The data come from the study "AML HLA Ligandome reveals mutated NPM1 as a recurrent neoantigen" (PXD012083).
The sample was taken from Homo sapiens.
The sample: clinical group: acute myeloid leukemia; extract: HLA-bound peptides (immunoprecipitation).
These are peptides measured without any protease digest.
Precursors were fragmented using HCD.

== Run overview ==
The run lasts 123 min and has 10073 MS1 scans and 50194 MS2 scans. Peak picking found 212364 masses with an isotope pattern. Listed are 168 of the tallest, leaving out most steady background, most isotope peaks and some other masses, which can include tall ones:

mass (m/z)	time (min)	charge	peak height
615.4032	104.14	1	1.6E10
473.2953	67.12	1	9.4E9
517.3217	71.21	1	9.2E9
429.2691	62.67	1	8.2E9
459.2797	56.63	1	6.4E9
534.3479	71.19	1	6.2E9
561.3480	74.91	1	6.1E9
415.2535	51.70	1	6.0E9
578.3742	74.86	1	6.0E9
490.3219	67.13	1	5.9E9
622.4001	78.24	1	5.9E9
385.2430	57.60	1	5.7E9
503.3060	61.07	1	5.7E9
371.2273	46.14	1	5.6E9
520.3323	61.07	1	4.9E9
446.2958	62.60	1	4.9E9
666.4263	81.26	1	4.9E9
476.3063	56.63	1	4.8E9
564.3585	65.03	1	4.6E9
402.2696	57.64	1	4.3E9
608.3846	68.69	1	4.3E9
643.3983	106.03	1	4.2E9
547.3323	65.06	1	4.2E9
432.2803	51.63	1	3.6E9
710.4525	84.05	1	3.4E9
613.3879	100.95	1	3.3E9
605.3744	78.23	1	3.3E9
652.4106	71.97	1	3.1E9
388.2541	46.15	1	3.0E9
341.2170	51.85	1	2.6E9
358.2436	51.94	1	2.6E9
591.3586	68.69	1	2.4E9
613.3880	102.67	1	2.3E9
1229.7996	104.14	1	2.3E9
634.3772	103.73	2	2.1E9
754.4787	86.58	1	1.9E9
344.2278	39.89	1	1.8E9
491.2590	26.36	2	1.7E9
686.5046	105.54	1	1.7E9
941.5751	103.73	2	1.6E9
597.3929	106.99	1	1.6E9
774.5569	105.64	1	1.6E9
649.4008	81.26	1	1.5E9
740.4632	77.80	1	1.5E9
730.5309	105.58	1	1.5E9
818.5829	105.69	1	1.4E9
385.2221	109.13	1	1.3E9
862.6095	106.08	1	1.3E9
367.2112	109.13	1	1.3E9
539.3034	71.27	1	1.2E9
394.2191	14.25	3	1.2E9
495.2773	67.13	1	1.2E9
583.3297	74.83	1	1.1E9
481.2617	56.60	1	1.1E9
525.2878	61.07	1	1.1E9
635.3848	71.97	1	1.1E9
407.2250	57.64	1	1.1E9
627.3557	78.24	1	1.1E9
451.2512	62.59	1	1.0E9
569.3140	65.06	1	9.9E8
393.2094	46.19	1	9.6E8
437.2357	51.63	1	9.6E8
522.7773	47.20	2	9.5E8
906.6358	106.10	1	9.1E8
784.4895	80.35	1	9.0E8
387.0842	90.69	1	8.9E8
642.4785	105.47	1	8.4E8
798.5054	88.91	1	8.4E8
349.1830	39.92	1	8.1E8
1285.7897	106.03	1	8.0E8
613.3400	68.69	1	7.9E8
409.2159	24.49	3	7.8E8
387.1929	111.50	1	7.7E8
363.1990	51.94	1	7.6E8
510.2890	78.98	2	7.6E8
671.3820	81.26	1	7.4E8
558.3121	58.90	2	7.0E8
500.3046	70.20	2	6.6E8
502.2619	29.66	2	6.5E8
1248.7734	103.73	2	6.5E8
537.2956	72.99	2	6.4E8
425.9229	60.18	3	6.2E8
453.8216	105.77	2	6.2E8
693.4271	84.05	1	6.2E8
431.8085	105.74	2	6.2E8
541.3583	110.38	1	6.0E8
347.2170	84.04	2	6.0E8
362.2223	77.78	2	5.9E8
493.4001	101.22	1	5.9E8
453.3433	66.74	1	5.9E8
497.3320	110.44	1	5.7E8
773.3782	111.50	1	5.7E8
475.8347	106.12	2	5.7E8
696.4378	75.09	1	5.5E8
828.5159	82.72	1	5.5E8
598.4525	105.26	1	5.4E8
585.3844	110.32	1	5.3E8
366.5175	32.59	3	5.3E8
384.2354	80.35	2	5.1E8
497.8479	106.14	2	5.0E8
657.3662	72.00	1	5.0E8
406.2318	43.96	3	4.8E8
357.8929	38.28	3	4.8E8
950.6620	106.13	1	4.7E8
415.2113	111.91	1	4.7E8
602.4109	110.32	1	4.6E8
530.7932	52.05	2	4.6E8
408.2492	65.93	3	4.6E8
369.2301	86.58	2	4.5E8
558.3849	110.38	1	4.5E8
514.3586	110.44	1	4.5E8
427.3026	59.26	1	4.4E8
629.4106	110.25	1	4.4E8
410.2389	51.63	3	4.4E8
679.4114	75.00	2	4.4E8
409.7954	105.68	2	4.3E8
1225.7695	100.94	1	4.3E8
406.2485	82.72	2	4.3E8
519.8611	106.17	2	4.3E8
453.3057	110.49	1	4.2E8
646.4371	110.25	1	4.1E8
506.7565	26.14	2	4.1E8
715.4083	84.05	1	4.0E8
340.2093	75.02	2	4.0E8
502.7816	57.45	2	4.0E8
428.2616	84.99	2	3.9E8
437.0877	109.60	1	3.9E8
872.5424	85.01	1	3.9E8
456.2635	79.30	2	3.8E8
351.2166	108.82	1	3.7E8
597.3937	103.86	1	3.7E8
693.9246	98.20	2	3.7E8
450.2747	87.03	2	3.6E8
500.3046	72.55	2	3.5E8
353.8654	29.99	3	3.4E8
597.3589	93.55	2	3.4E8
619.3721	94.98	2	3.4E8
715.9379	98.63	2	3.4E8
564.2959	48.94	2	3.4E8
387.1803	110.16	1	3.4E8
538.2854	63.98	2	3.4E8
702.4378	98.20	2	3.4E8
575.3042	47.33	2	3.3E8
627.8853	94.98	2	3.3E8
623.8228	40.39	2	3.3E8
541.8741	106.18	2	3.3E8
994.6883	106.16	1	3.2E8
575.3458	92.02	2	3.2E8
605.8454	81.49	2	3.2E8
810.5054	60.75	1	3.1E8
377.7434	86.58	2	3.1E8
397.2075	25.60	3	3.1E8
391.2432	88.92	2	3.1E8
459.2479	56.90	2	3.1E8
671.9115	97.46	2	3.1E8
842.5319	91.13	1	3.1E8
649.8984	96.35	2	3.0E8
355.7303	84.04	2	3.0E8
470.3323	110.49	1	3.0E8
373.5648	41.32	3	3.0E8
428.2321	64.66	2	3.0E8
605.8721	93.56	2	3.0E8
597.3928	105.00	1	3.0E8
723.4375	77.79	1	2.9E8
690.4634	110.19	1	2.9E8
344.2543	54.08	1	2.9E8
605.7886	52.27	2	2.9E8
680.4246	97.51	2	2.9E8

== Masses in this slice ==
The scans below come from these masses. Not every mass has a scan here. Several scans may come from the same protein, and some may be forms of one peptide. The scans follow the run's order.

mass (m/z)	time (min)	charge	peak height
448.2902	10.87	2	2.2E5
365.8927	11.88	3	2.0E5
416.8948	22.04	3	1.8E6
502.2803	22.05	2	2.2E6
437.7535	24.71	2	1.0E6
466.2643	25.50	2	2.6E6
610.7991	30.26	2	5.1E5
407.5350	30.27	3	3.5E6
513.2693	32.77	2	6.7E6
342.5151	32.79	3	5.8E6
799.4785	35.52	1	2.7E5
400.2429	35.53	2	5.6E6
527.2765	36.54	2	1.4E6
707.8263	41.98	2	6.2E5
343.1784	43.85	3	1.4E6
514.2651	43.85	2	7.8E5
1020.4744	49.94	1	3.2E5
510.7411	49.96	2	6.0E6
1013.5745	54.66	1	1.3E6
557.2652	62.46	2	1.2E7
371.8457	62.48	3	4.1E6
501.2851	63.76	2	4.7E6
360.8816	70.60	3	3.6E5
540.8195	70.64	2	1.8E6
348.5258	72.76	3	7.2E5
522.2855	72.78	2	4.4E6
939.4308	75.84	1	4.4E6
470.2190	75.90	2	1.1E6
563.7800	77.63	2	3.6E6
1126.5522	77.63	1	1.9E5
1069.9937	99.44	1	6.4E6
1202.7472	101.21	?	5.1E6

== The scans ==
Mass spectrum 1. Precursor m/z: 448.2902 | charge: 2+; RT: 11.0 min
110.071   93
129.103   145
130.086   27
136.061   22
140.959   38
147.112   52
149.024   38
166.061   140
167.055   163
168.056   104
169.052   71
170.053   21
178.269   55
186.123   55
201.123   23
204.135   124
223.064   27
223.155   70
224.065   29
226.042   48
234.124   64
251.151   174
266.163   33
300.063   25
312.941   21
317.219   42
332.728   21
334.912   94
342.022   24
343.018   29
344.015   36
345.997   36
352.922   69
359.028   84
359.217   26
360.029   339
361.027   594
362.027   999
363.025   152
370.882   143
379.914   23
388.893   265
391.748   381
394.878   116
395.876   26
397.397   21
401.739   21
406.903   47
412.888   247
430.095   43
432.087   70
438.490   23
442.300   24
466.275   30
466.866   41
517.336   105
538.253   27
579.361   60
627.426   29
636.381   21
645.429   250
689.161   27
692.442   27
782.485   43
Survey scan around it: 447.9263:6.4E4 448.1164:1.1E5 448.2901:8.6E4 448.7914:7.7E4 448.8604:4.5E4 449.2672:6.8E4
Best candidate: IHKSLIGK [99%]
Protein: Histone H2A.Z (H2AZ1, P0C0S5) (or a close relative)
Fragment ions: immonium H at 110.071; y1-H2O at 129.103; y1-NH3 at 130.086; y1 at 147.112; y2-H2O at 186.123; y2 at 204.135; a2 at 223.155; b2 at 251.151; y3 at 317.219; y7++ at 391.748; KSLI internal at 442.300; b4 at 466.275; y5 at 517.336; b5 at 579.361; y6-H2O at 627.426; y6 at 645.429; b6 at 692.442; y7 at 782.485

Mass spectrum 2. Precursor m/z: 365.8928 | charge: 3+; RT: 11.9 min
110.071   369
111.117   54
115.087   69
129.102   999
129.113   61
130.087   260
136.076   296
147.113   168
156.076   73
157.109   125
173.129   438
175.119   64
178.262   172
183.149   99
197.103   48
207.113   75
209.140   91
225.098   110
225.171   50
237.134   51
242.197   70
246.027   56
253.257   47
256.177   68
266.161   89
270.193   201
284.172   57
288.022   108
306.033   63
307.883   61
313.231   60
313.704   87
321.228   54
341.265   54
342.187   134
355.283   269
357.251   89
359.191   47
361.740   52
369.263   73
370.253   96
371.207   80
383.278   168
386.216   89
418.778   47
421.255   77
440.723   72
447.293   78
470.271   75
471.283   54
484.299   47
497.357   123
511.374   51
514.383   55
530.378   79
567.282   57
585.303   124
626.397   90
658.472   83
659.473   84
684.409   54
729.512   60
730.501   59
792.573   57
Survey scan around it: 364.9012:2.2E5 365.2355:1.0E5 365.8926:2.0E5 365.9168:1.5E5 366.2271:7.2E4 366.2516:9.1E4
Best candidate: RLLKDVSHK [99%]
Protein: eEF1A lysine and N-terminal methyltransferase (METTL13, Q8N6R0)
Fragment ions: immonium H at 110.071; y1-H2O at 129.102; a1 at 129.113; y1-NH3 at 130.087; y1 at 147.113; a2 at 242.197; y2-H2O at 266.161; b2 at 270.193; y2 at 284.172; b5++ at 313.704; a3 at 355.283; y3 at 371.207; b3 at 383.278; y4 at 470.271; b4 at 511.374; y5-H2O at 567.282; y5 at 585.303; b5 at 626.397

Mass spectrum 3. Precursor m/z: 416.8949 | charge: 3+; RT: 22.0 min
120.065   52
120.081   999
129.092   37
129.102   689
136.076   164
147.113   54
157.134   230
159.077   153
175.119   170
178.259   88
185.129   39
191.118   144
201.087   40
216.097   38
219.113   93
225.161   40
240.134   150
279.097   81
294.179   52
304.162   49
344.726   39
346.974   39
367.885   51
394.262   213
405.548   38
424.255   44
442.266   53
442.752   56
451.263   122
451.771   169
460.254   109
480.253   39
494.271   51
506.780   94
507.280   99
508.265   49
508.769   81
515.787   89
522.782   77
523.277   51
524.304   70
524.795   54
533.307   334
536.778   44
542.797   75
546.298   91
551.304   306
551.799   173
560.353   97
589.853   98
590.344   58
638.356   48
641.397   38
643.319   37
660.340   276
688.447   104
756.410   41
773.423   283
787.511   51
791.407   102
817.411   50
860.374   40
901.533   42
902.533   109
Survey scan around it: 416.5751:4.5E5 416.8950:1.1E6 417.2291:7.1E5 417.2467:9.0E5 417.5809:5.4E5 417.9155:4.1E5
Best candidate: FAEKINKNER [99%]
Protein: Protein flightless-1 homolog (FLII, Q13045)
Fragment ions: immonium F at 120.081; y1 at 175.119; a2 at 191.118; AE internal at 201.087; b2 at 219.113; y2 at 304.162; y7-H2O++ at 442.266; y7-NH3++ at 442.752; y7++ at 451.263; y8-H2O++ at 506.780; y8-NH3++ at 507.280; y8++ at 515.787; y9-NH3++ at 542.797; y4 at 546.298; y9++ at 551.304; y5-NH3 at 643.319; y5 at 660.340; y6-NH3 at 756.410; y6 at 773.423; y7 at 901.533

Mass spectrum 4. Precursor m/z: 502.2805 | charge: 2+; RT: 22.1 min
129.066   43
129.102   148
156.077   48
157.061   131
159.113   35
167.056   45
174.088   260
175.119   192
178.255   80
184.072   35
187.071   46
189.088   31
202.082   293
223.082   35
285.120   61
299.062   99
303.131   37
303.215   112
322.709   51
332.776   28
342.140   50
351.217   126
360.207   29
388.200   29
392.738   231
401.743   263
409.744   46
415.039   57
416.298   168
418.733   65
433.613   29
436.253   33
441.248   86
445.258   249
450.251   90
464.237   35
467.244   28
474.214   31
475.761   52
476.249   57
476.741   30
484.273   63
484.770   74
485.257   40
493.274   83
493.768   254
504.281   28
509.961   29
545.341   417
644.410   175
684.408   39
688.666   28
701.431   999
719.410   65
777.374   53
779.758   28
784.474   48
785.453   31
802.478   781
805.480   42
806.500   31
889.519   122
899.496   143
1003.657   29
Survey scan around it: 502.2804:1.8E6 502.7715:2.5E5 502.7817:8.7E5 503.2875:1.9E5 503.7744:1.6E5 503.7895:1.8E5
Best candidate: NSTGVEIKR [99%]
Protein: CCR4-NOT transcription complex subunit 11 (CNOT11, Q9UKZ1)
Fragment ions: a2 at 174.088; y1 at 175.119; b2-H2O at 184.072; ST internal at 189.088; b2 at 202.082; b3-H2O at 285.120; b3 at 303.131; y2 at 303.215; y5++ at 322.709; b4-H2O at 342.140; y6++ at 351.217; y7-H2O++ at 392.738; y7++ at 401.743; y3 at 416.298; y8-H2O++ at 436.253; y8++ at 445.258; precursor-H2O++ at 493.274; precursor-NH3++ at 493.768; y4 at 545.341; y5 at 644.410; y6-NH3 at 684.408; y6 at 701.431; y7-H2O at 784.474; y7-NH3 at 785.453; y7 at 802.478; y8 at 889.519

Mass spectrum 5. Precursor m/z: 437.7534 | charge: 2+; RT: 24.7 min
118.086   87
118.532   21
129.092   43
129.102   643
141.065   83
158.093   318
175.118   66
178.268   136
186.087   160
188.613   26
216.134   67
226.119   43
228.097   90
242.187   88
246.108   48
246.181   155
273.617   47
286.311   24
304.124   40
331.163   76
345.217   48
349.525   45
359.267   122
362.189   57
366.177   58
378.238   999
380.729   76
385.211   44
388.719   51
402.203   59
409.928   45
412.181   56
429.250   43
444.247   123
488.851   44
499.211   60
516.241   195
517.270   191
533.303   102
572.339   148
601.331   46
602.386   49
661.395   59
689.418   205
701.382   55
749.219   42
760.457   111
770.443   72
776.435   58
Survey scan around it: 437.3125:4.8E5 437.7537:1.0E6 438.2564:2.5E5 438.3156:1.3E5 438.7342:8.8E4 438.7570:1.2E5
Best candidate: NASKDLKV [99%]
Protein: Histone H2A.Z (H2AZ1, P0C0S5) (or a close relative)
Fragment ions: y1 at 118.086; a2 at 158.093; b2 at 186.087; y2 at 246.181; SKD internal at 331.163; y3 at 359.267; y7++ at 380.729; SKDL internal at 444.247; b5-NH3 at 499.211; b5 at 516.241; y5 at 602.386; y6 at 689.418; y7 at 760.457

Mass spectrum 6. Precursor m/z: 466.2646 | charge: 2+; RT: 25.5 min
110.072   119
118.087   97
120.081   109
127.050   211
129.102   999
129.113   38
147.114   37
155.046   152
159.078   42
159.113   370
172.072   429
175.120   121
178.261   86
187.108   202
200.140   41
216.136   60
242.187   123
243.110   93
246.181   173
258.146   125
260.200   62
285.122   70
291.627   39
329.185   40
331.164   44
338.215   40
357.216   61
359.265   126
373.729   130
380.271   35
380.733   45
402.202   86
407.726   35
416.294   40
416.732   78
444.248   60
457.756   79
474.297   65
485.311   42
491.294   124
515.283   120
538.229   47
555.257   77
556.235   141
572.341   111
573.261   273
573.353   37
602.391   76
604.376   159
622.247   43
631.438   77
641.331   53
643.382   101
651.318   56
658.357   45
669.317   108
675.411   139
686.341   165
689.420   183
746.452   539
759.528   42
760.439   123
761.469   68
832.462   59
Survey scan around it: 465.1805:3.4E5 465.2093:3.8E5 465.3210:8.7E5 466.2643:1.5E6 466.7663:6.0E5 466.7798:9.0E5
Against scan 5, this peptide measures about 57.02 Da heavier. The peaks in common include that scan's y1, y2, y3, y5, y6 and y7++. Moved by the same mass: that scan's b2 to 243.110 (b3 here), b5 to 573.261 (b6 here).
Best candidate: GNASKDLKV [99%]
Protein: Histone H2A.Z (H2AZ1, P0C0S5) (or a close relative)
Fragment ions: y1 at 118.087; b2-NH3 at 155.046; b2 at 172.072; b3 at 243.110; y2 at 246.181; SKD internal at 331.164; KDL internal at 357.216; y3 at 359.265; y7++ at 380.733; ASKD internal at 402.202; b8++ at 407.726; SKDL internal at 444.248; precursor-NH3++ at 457.756; y4 at 474.297; KDLK internal at 485.311; b6-H2O at 555.257; b6-NH3 at 556.235; b6 at 573.261; y5 at 602.391; a7 at 658.357; b7-NH3 at 669.317; b7 at 686.341; y6 at 689.420

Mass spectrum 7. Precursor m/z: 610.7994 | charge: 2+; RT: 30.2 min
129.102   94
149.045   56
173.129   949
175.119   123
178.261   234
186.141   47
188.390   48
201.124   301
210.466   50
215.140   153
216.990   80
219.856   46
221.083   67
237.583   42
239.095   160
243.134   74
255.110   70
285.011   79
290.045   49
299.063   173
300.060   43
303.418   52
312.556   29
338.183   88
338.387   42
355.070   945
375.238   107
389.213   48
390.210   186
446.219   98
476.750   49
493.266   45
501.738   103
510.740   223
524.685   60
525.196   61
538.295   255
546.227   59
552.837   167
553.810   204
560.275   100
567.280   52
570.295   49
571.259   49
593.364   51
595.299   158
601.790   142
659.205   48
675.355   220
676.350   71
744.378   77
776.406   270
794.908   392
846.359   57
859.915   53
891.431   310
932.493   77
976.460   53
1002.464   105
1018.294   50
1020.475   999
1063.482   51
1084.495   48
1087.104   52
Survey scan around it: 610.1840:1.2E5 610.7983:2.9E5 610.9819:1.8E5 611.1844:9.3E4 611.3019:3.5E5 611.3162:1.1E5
Best candidate: TVEDTHYVTR [99%]
Protein: Protein flightless-1 homolog (FLII, Q13045)
Fragment ions: a2 at 173.129; y1 at 175.119; b2 at 201.124; y5++ at 338.183; y3 at 375.238; y7++ at 446.219; y8-H2O++ at 501.738; y8++ at 510.740; y4 at 538.295; y9++ at 560.275; precursor-H2O++ at 601.790; y5 at 675.355; y6 at 776.406; b7 at 846.359; y7 at 891.431; y8-H2O at 1002.464; y8 at 1020.475

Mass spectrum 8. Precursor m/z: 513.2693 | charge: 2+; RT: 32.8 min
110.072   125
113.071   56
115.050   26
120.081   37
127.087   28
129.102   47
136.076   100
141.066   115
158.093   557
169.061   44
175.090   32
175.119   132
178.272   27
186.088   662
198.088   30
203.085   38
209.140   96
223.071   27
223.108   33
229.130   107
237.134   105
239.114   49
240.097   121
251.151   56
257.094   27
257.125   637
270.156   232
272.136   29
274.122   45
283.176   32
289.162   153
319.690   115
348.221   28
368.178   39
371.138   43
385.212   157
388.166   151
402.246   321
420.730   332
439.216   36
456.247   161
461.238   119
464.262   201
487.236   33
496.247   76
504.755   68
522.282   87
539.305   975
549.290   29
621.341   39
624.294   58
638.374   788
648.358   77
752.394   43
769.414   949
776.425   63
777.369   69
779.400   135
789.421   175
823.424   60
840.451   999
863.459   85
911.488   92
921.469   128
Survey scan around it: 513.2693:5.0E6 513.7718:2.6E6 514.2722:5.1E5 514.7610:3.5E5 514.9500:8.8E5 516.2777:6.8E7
Best candidate: NAAMVHINR [99%]
Protein: Reticulon-3 (RTN3, O95197)
Fragment ions: immonium H at 110.072; a2 at 158.093; b2-NH3 at 169.061; AM-CO internal at 175.090; y1 at 175.119; b2 at 186.088; AM internal at 203.085; VH-CO internal at 209.140; a3 at 229.130; VH internal at 237.134; b3-H2O at 239.114; b3-NH3 at 240.097; HI internal at 251.151; b3 at 257.125; y4++ at 270.156; y2-NH3 at 272.136; AAM internal at 274.122; y2 at 289.162; y5++ at 319.690; MVH internal at 368.178; b4-NH3 at 371.138; y6++ at 385.212; b4 at 388.166; y3 at 402.246; y7++ at 420.730; AMVH internal at 439.216; y8++ at 456.247; VHIN internal at 464.262; b5 at 487.236; precursor-NH3++ at 504.755; y4-NH3 at 522.282; y4 at 539.305; y5-NH3 at 621.341; b6 at 624.294; y5 at 638.374; y6-NH3 at 752.394; y6 at 769.414; y7-NH3 at 823.424; y7 at 840.451; y8 at 911.488

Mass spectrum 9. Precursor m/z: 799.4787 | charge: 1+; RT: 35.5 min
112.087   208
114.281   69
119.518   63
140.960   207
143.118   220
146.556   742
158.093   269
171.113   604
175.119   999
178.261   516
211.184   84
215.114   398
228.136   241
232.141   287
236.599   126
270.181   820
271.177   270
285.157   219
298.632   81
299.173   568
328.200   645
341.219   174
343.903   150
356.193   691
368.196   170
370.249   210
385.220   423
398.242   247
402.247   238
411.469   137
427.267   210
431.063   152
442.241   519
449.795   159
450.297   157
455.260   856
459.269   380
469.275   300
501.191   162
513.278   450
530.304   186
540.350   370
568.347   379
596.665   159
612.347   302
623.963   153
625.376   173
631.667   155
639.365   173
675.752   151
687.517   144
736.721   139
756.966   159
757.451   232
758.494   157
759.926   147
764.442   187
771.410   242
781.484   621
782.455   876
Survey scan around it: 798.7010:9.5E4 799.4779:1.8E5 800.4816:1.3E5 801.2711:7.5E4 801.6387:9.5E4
Best candidate: AVVAGGLGR [99%]
Protein: V-type proton ATPase subunit S1 (ATP6AP1, Q15904)
Fragment ions: immonium R-NH3 at 112.087; a2 at 143.118; b2 at 171.113; y1 at 175.119; VAG internal at 228.136; y2 at 232.141; b3 at 270.181; VAGG internal at 285.157; AGGL internal at 299.173; b4 at 341.219; a5 at 370.249; y4-NH3 at 385.220; b5 at 398.242; y4 at 402.247; a6 at 427.267; y5-NH3 at 442.241; b6 at 455.260; y5 at 459.269; y6-NH3 at 513.278; y6 at 530.304; a7 at 540.350; b7 at 568.347; y7-NH3 at 612.347; precursor-NH3 at 782.455

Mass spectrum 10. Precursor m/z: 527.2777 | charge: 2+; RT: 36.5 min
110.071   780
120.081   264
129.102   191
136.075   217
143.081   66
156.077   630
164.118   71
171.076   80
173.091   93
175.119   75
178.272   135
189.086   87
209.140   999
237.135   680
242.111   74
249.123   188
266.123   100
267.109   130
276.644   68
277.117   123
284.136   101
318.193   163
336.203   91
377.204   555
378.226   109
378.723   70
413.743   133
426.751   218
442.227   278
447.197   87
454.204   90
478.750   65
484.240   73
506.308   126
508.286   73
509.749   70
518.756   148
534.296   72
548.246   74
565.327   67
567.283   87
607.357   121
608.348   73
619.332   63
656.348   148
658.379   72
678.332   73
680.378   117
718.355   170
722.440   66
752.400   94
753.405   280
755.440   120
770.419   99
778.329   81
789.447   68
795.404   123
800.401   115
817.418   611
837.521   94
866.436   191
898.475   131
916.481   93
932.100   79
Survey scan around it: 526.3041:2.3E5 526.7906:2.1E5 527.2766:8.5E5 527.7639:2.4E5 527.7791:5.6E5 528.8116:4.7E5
Best candidate: HVVGITYQH [99%]
Protein: Eukaryotic translation initiation factor 3 subunit K (EIF3K, Q9UBQ5)
Fragment ions: immonium H at 110.071; immonium Y at 136.075; y1 at 156.077; a2 at 209.140; b2 at 237.135; y2-H2O at 266.123; y2-NH3 at 267.109; y2 at 284.136; b3-H2O at 318.193; b3 at 336.203; y3 at 447.197; b5 at 506.308; precursor-NH3++ at 518.756; y4 at 548.246; b6 at 607.357; y6 at 718.355; b7-H2O at 752.400; b7 at 770.419; y7-NH3 at 800.401; y7 at 817.418; b8 at 898.475; y8 at 916.481

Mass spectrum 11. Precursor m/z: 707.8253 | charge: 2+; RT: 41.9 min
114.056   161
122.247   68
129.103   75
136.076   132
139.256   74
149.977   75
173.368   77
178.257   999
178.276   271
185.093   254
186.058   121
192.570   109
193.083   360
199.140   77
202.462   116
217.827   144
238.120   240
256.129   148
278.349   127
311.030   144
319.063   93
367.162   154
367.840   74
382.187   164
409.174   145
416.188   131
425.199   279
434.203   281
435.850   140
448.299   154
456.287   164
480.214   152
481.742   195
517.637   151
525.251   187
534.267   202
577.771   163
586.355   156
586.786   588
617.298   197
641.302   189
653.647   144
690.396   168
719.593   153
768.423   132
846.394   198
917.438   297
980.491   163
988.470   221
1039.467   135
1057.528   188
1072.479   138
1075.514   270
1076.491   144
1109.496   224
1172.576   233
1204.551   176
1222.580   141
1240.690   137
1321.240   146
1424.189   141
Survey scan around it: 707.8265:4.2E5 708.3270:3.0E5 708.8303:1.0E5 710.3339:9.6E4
Best candidate: [Acetyl]-AEPSAATQSHSISS [99%]
Protein: Reticulon-3 (RTN3, O95197)
Fragment ions: b1 at 114.056; y2 at 193.083; PSA-H2O internal at 238.120; PSA internal at 256.129; b4-H2O at 409.174; b5-H2O at 480.214; y12++ at 586.786; y6 at 617.298; y8 at 846.394; y9 at 917.438; y10 at 988.470; y11 at 1075.514; b11 at 1109.496; y12 at 1172.576; b12 at 1222.580

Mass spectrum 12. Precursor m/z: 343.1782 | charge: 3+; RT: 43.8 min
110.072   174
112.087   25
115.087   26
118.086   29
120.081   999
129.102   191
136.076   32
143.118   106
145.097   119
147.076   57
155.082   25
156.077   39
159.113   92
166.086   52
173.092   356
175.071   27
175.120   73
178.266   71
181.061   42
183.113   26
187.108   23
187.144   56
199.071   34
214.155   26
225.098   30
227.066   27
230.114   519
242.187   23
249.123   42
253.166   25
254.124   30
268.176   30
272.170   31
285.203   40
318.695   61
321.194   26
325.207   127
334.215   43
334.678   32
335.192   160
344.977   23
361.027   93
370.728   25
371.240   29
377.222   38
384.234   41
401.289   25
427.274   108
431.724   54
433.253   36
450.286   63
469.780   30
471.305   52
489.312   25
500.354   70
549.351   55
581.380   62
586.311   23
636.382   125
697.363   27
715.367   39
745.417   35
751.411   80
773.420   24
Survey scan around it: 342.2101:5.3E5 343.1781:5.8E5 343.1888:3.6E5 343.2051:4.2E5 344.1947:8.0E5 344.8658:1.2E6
Best candidate: FEDSVRKF [99%]
Protein: Eukaryotic translation initiation factor 3 subunit K (EIF3K, Q9UBQ5)
Fragment ions: immonium R-NH3 at 112.087; immonium F at 120.081; y1 at 166.086; a2 at 249.123; y5++ at 318.695; b7++ at 431.724; y3-NH3 at 433.253; y3 at 450.286; SVRK internal at 471.305; y4 at 549.351; y5 at 636.382; y6 at 751.411

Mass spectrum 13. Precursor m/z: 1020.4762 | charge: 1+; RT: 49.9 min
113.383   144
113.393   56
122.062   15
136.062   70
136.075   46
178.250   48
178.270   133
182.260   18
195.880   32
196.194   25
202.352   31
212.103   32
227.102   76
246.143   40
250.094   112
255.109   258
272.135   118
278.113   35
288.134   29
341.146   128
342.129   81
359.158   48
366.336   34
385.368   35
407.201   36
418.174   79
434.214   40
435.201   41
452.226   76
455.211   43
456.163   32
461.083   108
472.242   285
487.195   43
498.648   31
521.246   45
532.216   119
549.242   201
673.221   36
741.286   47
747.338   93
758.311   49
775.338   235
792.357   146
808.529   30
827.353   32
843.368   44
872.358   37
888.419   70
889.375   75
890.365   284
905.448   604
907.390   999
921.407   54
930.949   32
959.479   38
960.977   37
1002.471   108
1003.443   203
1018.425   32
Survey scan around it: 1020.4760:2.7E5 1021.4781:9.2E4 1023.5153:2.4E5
Best candidate: DRYNPENL [99%]
Protein: Eukaryotic translation initiation factor 3 subunit K (EIF3K, Q9UBQ5)
Fragment ions: immonium Y at 136.075; y2 at 246.143; b2 at 272.135; NPE internal at 341.146; a3 at 407.201; RYN internal at 434.214; b3 at 435.201; y4-NH3 at 455.211; y4 at 472.242; a4 at 521.246; b4-NH3 at 532.216; b4 at 549.242; a6 at 747.338; b6-NH3 at 758.311; b6 at 775.338; b7-NH3 at 872.358; y7-NH3 at 888.419; b7 at 889.375; y7 at 905.448; precursor-H2O at 1002.471; precursor-NH3 at 1003.443

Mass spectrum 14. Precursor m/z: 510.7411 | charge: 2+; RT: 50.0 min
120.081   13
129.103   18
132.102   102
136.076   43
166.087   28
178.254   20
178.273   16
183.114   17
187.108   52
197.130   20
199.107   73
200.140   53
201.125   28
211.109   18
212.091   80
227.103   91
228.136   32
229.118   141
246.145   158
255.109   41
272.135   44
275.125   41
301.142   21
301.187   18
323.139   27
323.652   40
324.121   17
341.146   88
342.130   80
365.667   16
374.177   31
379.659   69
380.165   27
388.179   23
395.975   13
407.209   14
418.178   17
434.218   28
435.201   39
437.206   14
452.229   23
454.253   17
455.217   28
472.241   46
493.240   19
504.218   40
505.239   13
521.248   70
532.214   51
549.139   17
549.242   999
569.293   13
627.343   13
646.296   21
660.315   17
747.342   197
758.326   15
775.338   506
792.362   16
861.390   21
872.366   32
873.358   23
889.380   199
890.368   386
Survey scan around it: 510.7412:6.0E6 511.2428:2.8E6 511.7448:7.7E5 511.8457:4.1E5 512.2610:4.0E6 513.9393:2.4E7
The same neutral mass as scan 13, at another charge and at about the same time. Recurring here: that scan's b2, b3, b4, b6, b7, y2 and y4.
Best candidate: DRYNPENL [99%]
Protein: Eukaryotic translation initiation factor 3 subunit K (EIF3K, Q9UBQ5)
Fragment ions: y1 at 132.102; immonium Y at 136.076; PE-CO internal at 199.107; PE internal at 227.103; y2-H2O at 228.136; y2-NH3 at 229.118; y2 at 246.145; b2-NH3 at 255.109; b2 at 272.135; b4++ at 275.125; b5++ at 323.652; NPE internal at 341.146; b6-NH3++ at 379.659; a3 at 407.209; RYN internal at 434.218; b3 at 435.201; y4-NH3 at 455.217; y4 at 472.241; a4 at 521.248; b4-NH3 at 532.214; b4 at 549.242; b5 at 646.296; a6 at 747.342; b6 at 775.338; a7 at 861.390; b7 at 889.380

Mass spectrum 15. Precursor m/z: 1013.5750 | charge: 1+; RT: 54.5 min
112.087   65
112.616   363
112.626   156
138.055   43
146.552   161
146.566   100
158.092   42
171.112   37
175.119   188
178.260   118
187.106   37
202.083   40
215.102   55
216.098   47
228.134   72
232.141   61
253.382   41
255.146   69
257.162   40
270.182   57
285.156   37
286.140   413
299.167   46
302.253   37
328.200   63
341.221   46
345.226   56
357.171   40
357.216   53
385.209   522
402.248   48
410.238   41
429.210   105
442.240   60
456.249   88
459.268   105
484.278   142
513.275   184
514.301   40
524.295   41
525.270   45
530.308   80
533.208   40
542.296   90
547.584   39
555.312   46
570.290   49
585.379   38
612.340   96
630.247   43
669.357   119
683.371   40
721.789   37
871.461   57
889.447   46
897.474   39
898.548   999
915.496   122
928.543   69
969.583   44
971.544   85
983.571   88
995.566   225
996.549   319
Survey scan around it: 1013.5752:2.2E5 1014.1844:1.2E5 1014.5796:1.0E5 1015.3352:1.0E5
Against scan 9, the neutral mass is about 214.10 Da heavier. Recurring here: scan 9's y1, y2, y4, y5 and y6. Shifted by that mass: that scan's b2 to 385.209 (b4 here), b3 to 484.278 (b5 here), b4 to 555.312 (b6 here), b5 to 612.340 (b7 here), b6 to 669.357 (b8 here).
Best candidate: DVAVVAGGLGR [99%]
Protein: V-type proton ATPase subunit S1 (ATP6AP1, Q15904)
Fragment ions: immonium R-NH3 at 112.087; VA internal at 171.112; y1 at 175.119; a2 at 187.106; b2 at 215.102; VAG internal at 228.134; y2 at 232.141; VAV internal at 270.182; VAGG internal at 285.156; b3 at 286.140; AVVA internal at 341.221; y3 at 345.226; a4 at 357.216; b4 at 385.209; y4 at 402.248; y5-NH3 at 442.240; y5 at 459.268; b5 at 484.278; y6-NH3 at 513.275; y6 at 530.308; b6 at 555.312; b7 at 612.340; b8 at 669.357; y10 at 898.548; precursor-H2O at 995.566; precursor-NH3 at 996.549

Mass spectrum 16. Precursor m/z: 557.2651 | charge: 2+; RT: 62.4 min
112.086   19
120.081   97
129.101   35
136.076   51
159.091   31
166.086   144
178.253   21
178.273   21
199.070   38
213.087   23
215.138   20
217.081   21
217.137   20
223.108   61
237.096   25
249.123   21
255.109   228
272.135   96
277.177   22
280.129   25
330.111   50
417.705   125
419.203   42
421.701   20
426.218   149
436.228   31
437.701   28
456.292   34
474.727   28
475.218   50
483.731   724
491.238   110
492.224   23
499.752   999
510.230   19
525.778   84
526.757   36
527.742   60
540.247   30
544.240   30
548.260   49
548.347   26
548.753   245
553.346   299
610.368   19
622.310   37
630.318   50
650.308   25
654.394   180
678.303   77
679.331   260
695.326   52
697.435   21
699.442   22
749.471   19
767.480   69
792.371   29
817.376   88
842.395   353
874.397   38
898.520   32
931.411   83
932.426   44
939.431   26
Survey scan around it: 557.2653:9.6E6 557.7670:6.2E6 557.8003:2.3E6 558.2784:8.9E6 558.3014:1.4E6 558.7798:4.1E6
Best candidate: DRYGWRGGF [99%]
Protein: Monocarboxylate transporter 4 (SLC16A3, O15427)
Fragment ions: immonium R-NH3 at 112.086; immonium F at 120.081; immonium Y at 136.076; immonium W at 159.091; y1 at 166.086; y2 at 223.108; b2-NH3 at 255.109; b2 at 272.135; y3 at 280.129; b6++ at 417.705; y4-NH3 at 419.203; y7++ at 421.701; y4 at 436.228; b7-NH3++ at 437.701; b8++ at 474.727; y8-NH3++ at 491.238; b4 at 492.224; y8++ at 499.752; precursor-H2O++ at 548.260; precursor-NH3++ at 548.753; y5 at 622.310; a5 at 650.308; b5 at 678.303; y6 at 679.331; b6-NH3 at 817.376; y7 at 842.395; b7-NH3 at 874.397; b8-NH3 at 931.411

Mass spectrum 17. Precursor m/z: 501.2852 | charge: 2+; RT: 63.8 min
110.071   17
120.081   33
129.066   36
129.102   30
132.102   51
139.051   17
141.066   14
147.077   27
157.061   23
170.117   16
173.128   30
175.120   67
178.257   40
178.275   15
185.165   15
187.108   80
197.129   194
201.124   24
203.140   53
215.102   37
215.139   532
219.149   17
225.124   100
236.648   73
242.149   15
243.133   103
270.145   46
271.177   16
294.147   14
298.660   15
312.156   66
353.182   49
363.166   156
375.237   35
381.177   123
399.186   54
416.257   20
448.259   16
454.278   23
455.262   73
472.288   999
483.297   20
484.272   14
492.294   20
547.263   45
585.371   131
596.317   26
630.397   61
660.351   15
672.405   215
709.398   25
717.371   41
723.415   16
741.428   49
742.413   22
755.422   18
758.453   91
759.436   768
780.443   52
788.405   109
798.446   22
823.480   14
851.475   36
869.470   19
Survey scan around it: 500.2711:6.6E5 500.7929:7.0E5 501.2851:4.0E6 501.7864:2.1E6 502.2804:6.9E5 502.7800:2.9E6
Best candidate: ELSSLPSLR [99%]
Protein: Protein flightless-1 homolog (FLII, Q13045)
Fragment ions: LS-CO internal at 173.128; y1 at 175.120; LS internal at 201.124; a2 at 215.139; b2-H2O at 225.124; y4++ at 236.648; b2 at 243.133; y2-NH3 at 271.177; b3-H2O at 312.156; y3 at 375.237; b4-H2O at 399.186; y4-H2O at 454.278; y4-NH3 at 455.262; y4 at 472.288; y5 at 585.371; y6 at 672.405; y7-H2O at 741.428; y7-NH3 at 742.413; y7 at 759.436

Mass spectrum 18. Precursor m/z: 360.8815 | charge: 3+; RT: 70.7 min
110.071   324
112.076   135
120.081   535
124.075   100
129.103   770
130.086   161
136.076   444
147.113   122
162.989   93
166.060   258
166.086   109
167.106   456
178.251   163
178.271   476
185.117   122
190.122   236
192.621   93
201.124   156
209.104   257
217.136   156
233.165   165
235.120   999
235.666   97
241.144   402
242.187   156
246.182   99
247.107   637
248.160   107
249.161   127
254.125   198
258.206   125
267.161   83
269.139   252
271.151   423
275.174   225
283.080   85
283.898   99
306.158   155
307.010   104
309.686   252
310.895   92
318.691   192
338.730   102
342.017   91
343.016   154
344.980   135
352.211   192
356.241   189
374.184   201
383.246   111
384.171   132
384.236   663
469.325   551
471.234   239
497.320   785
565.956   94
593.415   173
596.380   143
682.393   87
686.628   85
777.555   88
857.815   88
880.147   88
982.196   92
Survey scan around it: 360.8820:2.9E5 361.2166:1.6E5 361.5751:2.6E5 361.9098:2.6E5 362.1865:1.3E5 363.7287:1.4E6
Best candidate: NRLLLPHAF [99%]
Protein: Proline-rich protein PRCC (PRCC, Q92733)
Fragment ions: immonium H at 110.071; immonium F at 120.081; y1 at 166.086; b3++ at 192.621; b4++ at 249.161; b2-NH3 at 254.125; b2 at 271.151; PHA internal at 306.158; a3 at 356.241; y3 at 374.184; b3 at 384.236; a4 at 469.325; y4 at 471.234; b4 at 497.320

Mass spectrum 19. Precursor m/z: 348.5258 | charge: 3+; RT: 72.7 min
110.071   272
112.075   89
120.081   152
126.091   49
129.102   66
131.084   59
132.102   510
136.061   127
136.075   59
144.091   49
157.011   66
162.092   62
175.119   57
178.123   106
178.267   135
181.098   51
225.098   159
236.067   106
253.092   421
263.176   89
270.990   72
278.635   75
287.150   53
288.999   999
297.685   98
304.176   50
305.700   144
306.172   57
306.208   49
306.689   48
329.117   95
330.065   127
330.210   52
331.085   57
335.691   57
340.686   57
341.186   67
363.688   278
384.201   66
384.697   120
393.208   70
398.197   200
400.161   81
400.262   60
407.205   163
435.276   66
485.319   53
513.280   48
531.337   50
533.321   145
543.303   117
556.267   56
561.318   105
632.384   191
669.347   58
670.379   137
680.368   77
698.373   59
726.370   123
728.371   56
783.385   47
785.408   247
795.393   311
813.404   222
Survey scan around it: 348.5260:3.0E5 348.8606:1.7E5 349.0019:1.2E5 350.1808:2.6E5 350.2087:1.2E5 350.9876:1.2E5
Best candidate: DHFRLGSVL [99%]
Protein: CCR4-NOT transcription complex subunit 11 (CNOT11, Q9UKZ1)
Fragment ions: immonium H at 110.071; immonium F at 120.081; y1 at 132.102; a2 at 225.098; b2 at 253.092; b4++ at 278.635; b6++ at 363.688; b7-H2O++ at 398.197; b3 at 400.161; b7++ at 407.205; b4 at 556.267; b5 at 669.347; a6 at 698.373; b6 at 726.370; a7 at 785.408; b7-H2O at 795.393; b7 at 813.404

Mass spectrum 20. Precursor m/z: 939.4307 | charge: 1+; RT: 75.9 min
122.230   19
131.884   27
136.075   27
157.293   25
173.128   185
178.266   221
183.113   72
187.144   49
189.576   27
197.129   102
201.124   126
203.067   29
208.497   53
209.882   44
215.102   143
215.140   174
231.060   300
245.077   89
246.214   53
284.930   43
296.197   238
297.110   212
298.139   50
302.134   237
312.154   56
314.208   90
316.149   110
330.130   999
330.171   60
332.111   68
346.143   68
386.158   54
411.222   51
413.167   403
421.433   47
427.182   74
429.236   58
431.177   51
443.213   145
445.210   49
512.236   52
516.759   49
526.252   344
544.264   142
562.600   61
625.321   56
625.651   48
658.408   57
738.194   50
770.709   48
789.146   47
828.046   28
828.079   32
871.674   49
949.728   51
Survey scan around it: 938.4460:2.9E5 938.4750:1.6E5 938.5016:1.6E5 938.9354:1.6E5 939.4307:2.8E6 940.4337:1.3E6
Best candidate: DDVLTVDY [98%]
Protein: Protein flightless-1 homolog (FLII, Q13045)
Fragment ions: immonium Y at 136.075; TV-CO internal at 173.128; TV-H2O internal at 183.113; LT-CO internal at 187.144; LT-H2O internal at 197.129; TV internal at 201.124; a2 at 203.067; DV internal at 215.102; LT internal at 215.140; b2 at 231.060; VLT-H2O internal at 296.197; y2 at 297.110; TVD-H2O internal at 298.139; a3 at 302.134; VLT internal at 314.208; TVD internal at 316.149; b3 at 330.130; DVLT internal at 429.236; b4 at 443.213; b5-H2O at 526.252; b5 at 544.264; b6-H2O at 625.321

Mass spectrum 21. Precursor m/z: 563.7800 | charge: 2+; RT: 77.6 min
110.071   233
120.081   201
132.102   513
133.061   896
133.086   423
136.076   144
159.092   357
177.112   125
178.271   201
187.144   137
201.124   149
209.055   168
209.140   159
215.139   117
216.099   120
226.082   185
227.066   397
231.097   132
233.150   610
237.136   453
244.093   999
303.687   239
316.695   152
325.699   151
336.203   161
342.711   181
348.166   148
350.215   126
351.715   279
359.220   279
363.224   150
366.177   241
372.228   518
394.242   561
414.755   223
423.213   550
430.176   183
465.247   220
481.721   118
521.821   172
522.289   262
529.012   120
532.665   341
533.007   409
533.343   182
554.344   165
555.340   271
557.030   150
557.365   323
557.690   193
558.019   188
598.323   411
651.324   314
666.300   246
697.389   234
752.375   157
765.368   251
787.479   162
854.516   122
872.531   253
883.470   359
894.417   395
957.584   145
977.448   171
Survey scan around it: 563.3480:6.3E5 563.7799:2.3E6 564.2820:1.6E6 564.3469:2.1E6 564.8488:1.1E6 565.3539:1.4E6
Best candidate: DQWVHVETL [99%]
Protein: Protein flightless-1 homolog (FLII, Q13045)
Fragment ions: immonium H at 110.071; y1 at 132.102; immonium W at 159.092; y2-H2O at 215.139; a2 at 216.099; b2-H2O at 226.082; b2-NH3 at 227.066; y2 at 233.150; b2 at 244.093; VHV internal at 336.203; HVE-H2O internal at 348.166; HVE internal at 366.177; WVH internal at 423.213; b3 at 430.176; VHVE internal at 465.247; y5 at 598.323; b5 at 666.300; y6 at 697.389; b6 at 765.368; y7 at 883.470; b7 at 894.417; b8-H2O at 977.448

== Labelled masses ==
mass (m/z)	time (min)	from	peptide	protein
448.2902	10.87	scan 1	IHKSLIGK	H2AZ1 (or a close relative)
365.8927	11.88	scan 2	RLLKDVSHK	METTL13
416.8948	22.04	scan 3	FAEKINKNER	FLII
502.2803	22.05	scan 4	NSTGVEIKR	CNOT11
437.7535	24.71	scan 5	NASKDLKV	H2AZ1 (or a close relative)
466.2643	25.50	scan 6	GNASKDLKV	H2AZ1 (or a close relative)
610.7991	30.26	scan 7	TVEDTHYVTR	FLII
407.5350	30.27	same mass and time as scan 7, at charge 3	TVEDTHYVTR	FLII
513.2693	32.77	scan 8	NAAMVHINR	RTN3
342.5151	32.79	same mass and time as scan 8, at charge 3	NAAMVHINR	RTN3
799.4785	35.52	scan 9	AVVAGGLGR	ATP6AP1
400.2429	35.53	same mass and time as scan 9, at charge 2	AVVAGGLGR	ATP6AP1
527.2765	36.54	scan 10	HVVGITYQH	EIF3K
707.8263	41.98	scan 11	[Acetyl]-AEPSAATQSHSISS	RTN3
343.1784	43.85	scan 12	FEDSVRKF	EIF3K
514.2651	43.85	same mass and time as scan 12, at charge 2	FEDSVRKF	EIF3K
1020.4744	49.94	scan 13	DRYNPENL	EIF3K
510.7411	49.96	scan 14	DRYNPENL	EIF3K
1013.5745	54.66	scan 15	DVAVVAGGLGR	ATP6AP1
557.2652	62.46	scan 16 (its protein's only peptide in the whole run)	DRYGWRGGF	SLC16A3 (rests on one peptide)
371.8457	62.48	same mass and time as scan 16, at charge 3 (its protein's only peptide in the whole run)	DRYGWRGGF	SLC16A3 (rests on one peptide)
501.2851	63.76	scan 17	ELSSLPSLR	FLII
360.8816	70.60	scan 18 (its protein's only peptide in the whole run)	NRLLLPHAF	PRCC (rests on one peptide)
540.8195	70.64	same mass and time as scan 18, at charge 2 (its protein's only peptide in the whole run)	NRLLLPHAF	PRCC (rests on one peptide)
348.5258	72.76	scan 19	DHFRLGSVL	CNOT11
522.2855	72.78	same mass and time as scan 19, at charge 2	DHFRLGSVL	CNOT11
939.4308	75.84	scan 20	DDVLTVDY	FLII
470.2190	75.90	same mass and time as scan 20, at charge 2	DDVLTVDY	FLII
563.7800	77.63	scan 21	DQWVHVETL	FLII
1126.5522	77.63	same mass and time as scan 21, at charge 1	DQWVHVETL	FLII
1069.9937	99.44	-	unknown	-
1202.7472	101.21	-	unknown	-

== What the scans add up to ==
- Scans 1, 5 and 6: 3 peptides of Histone H2A.Z (H2AZ1, P0C0S5). These scans cover residues 71-79 and 114-121 of its 128 residues. Each could also come from a close relative.
- Scans 3, 7, 17, 20 and 21: 5 peptides of Protein flightless-1 homolog (FLII, Q13045). These scans cover residues 74-82, 266-274, 611-620, 675-684 and 839-846 of its 1269 residues.
- Scans 4 and 19: 2 peptides of CCR4-NOT transcription complex subunit 11 (CNOT11, Q9UKZ1). These scans cover residues 100-108 and 320-328 of its 510 residues.
- Scans 8 and 11: 2 peptides of Reticulon-3 (RTN3, O95197). These scans cover residues 2-15 and 932-940 of its 1032 residues.
- Scans 9 and 15: 2 peptides of V-type proton ATPase subunit S1 (ATP6AP1, Q15904). These scans cover residues 232-242 of its 470 residues.
- Scans 10, 12, 13 and 14: 3 peptides of Eukaryotic translation initiation factor 3 subunit K (EIF3K, Q9UBQ5). These scans cover residues 19-26, 134-141 and 144-152 of its 218 residues.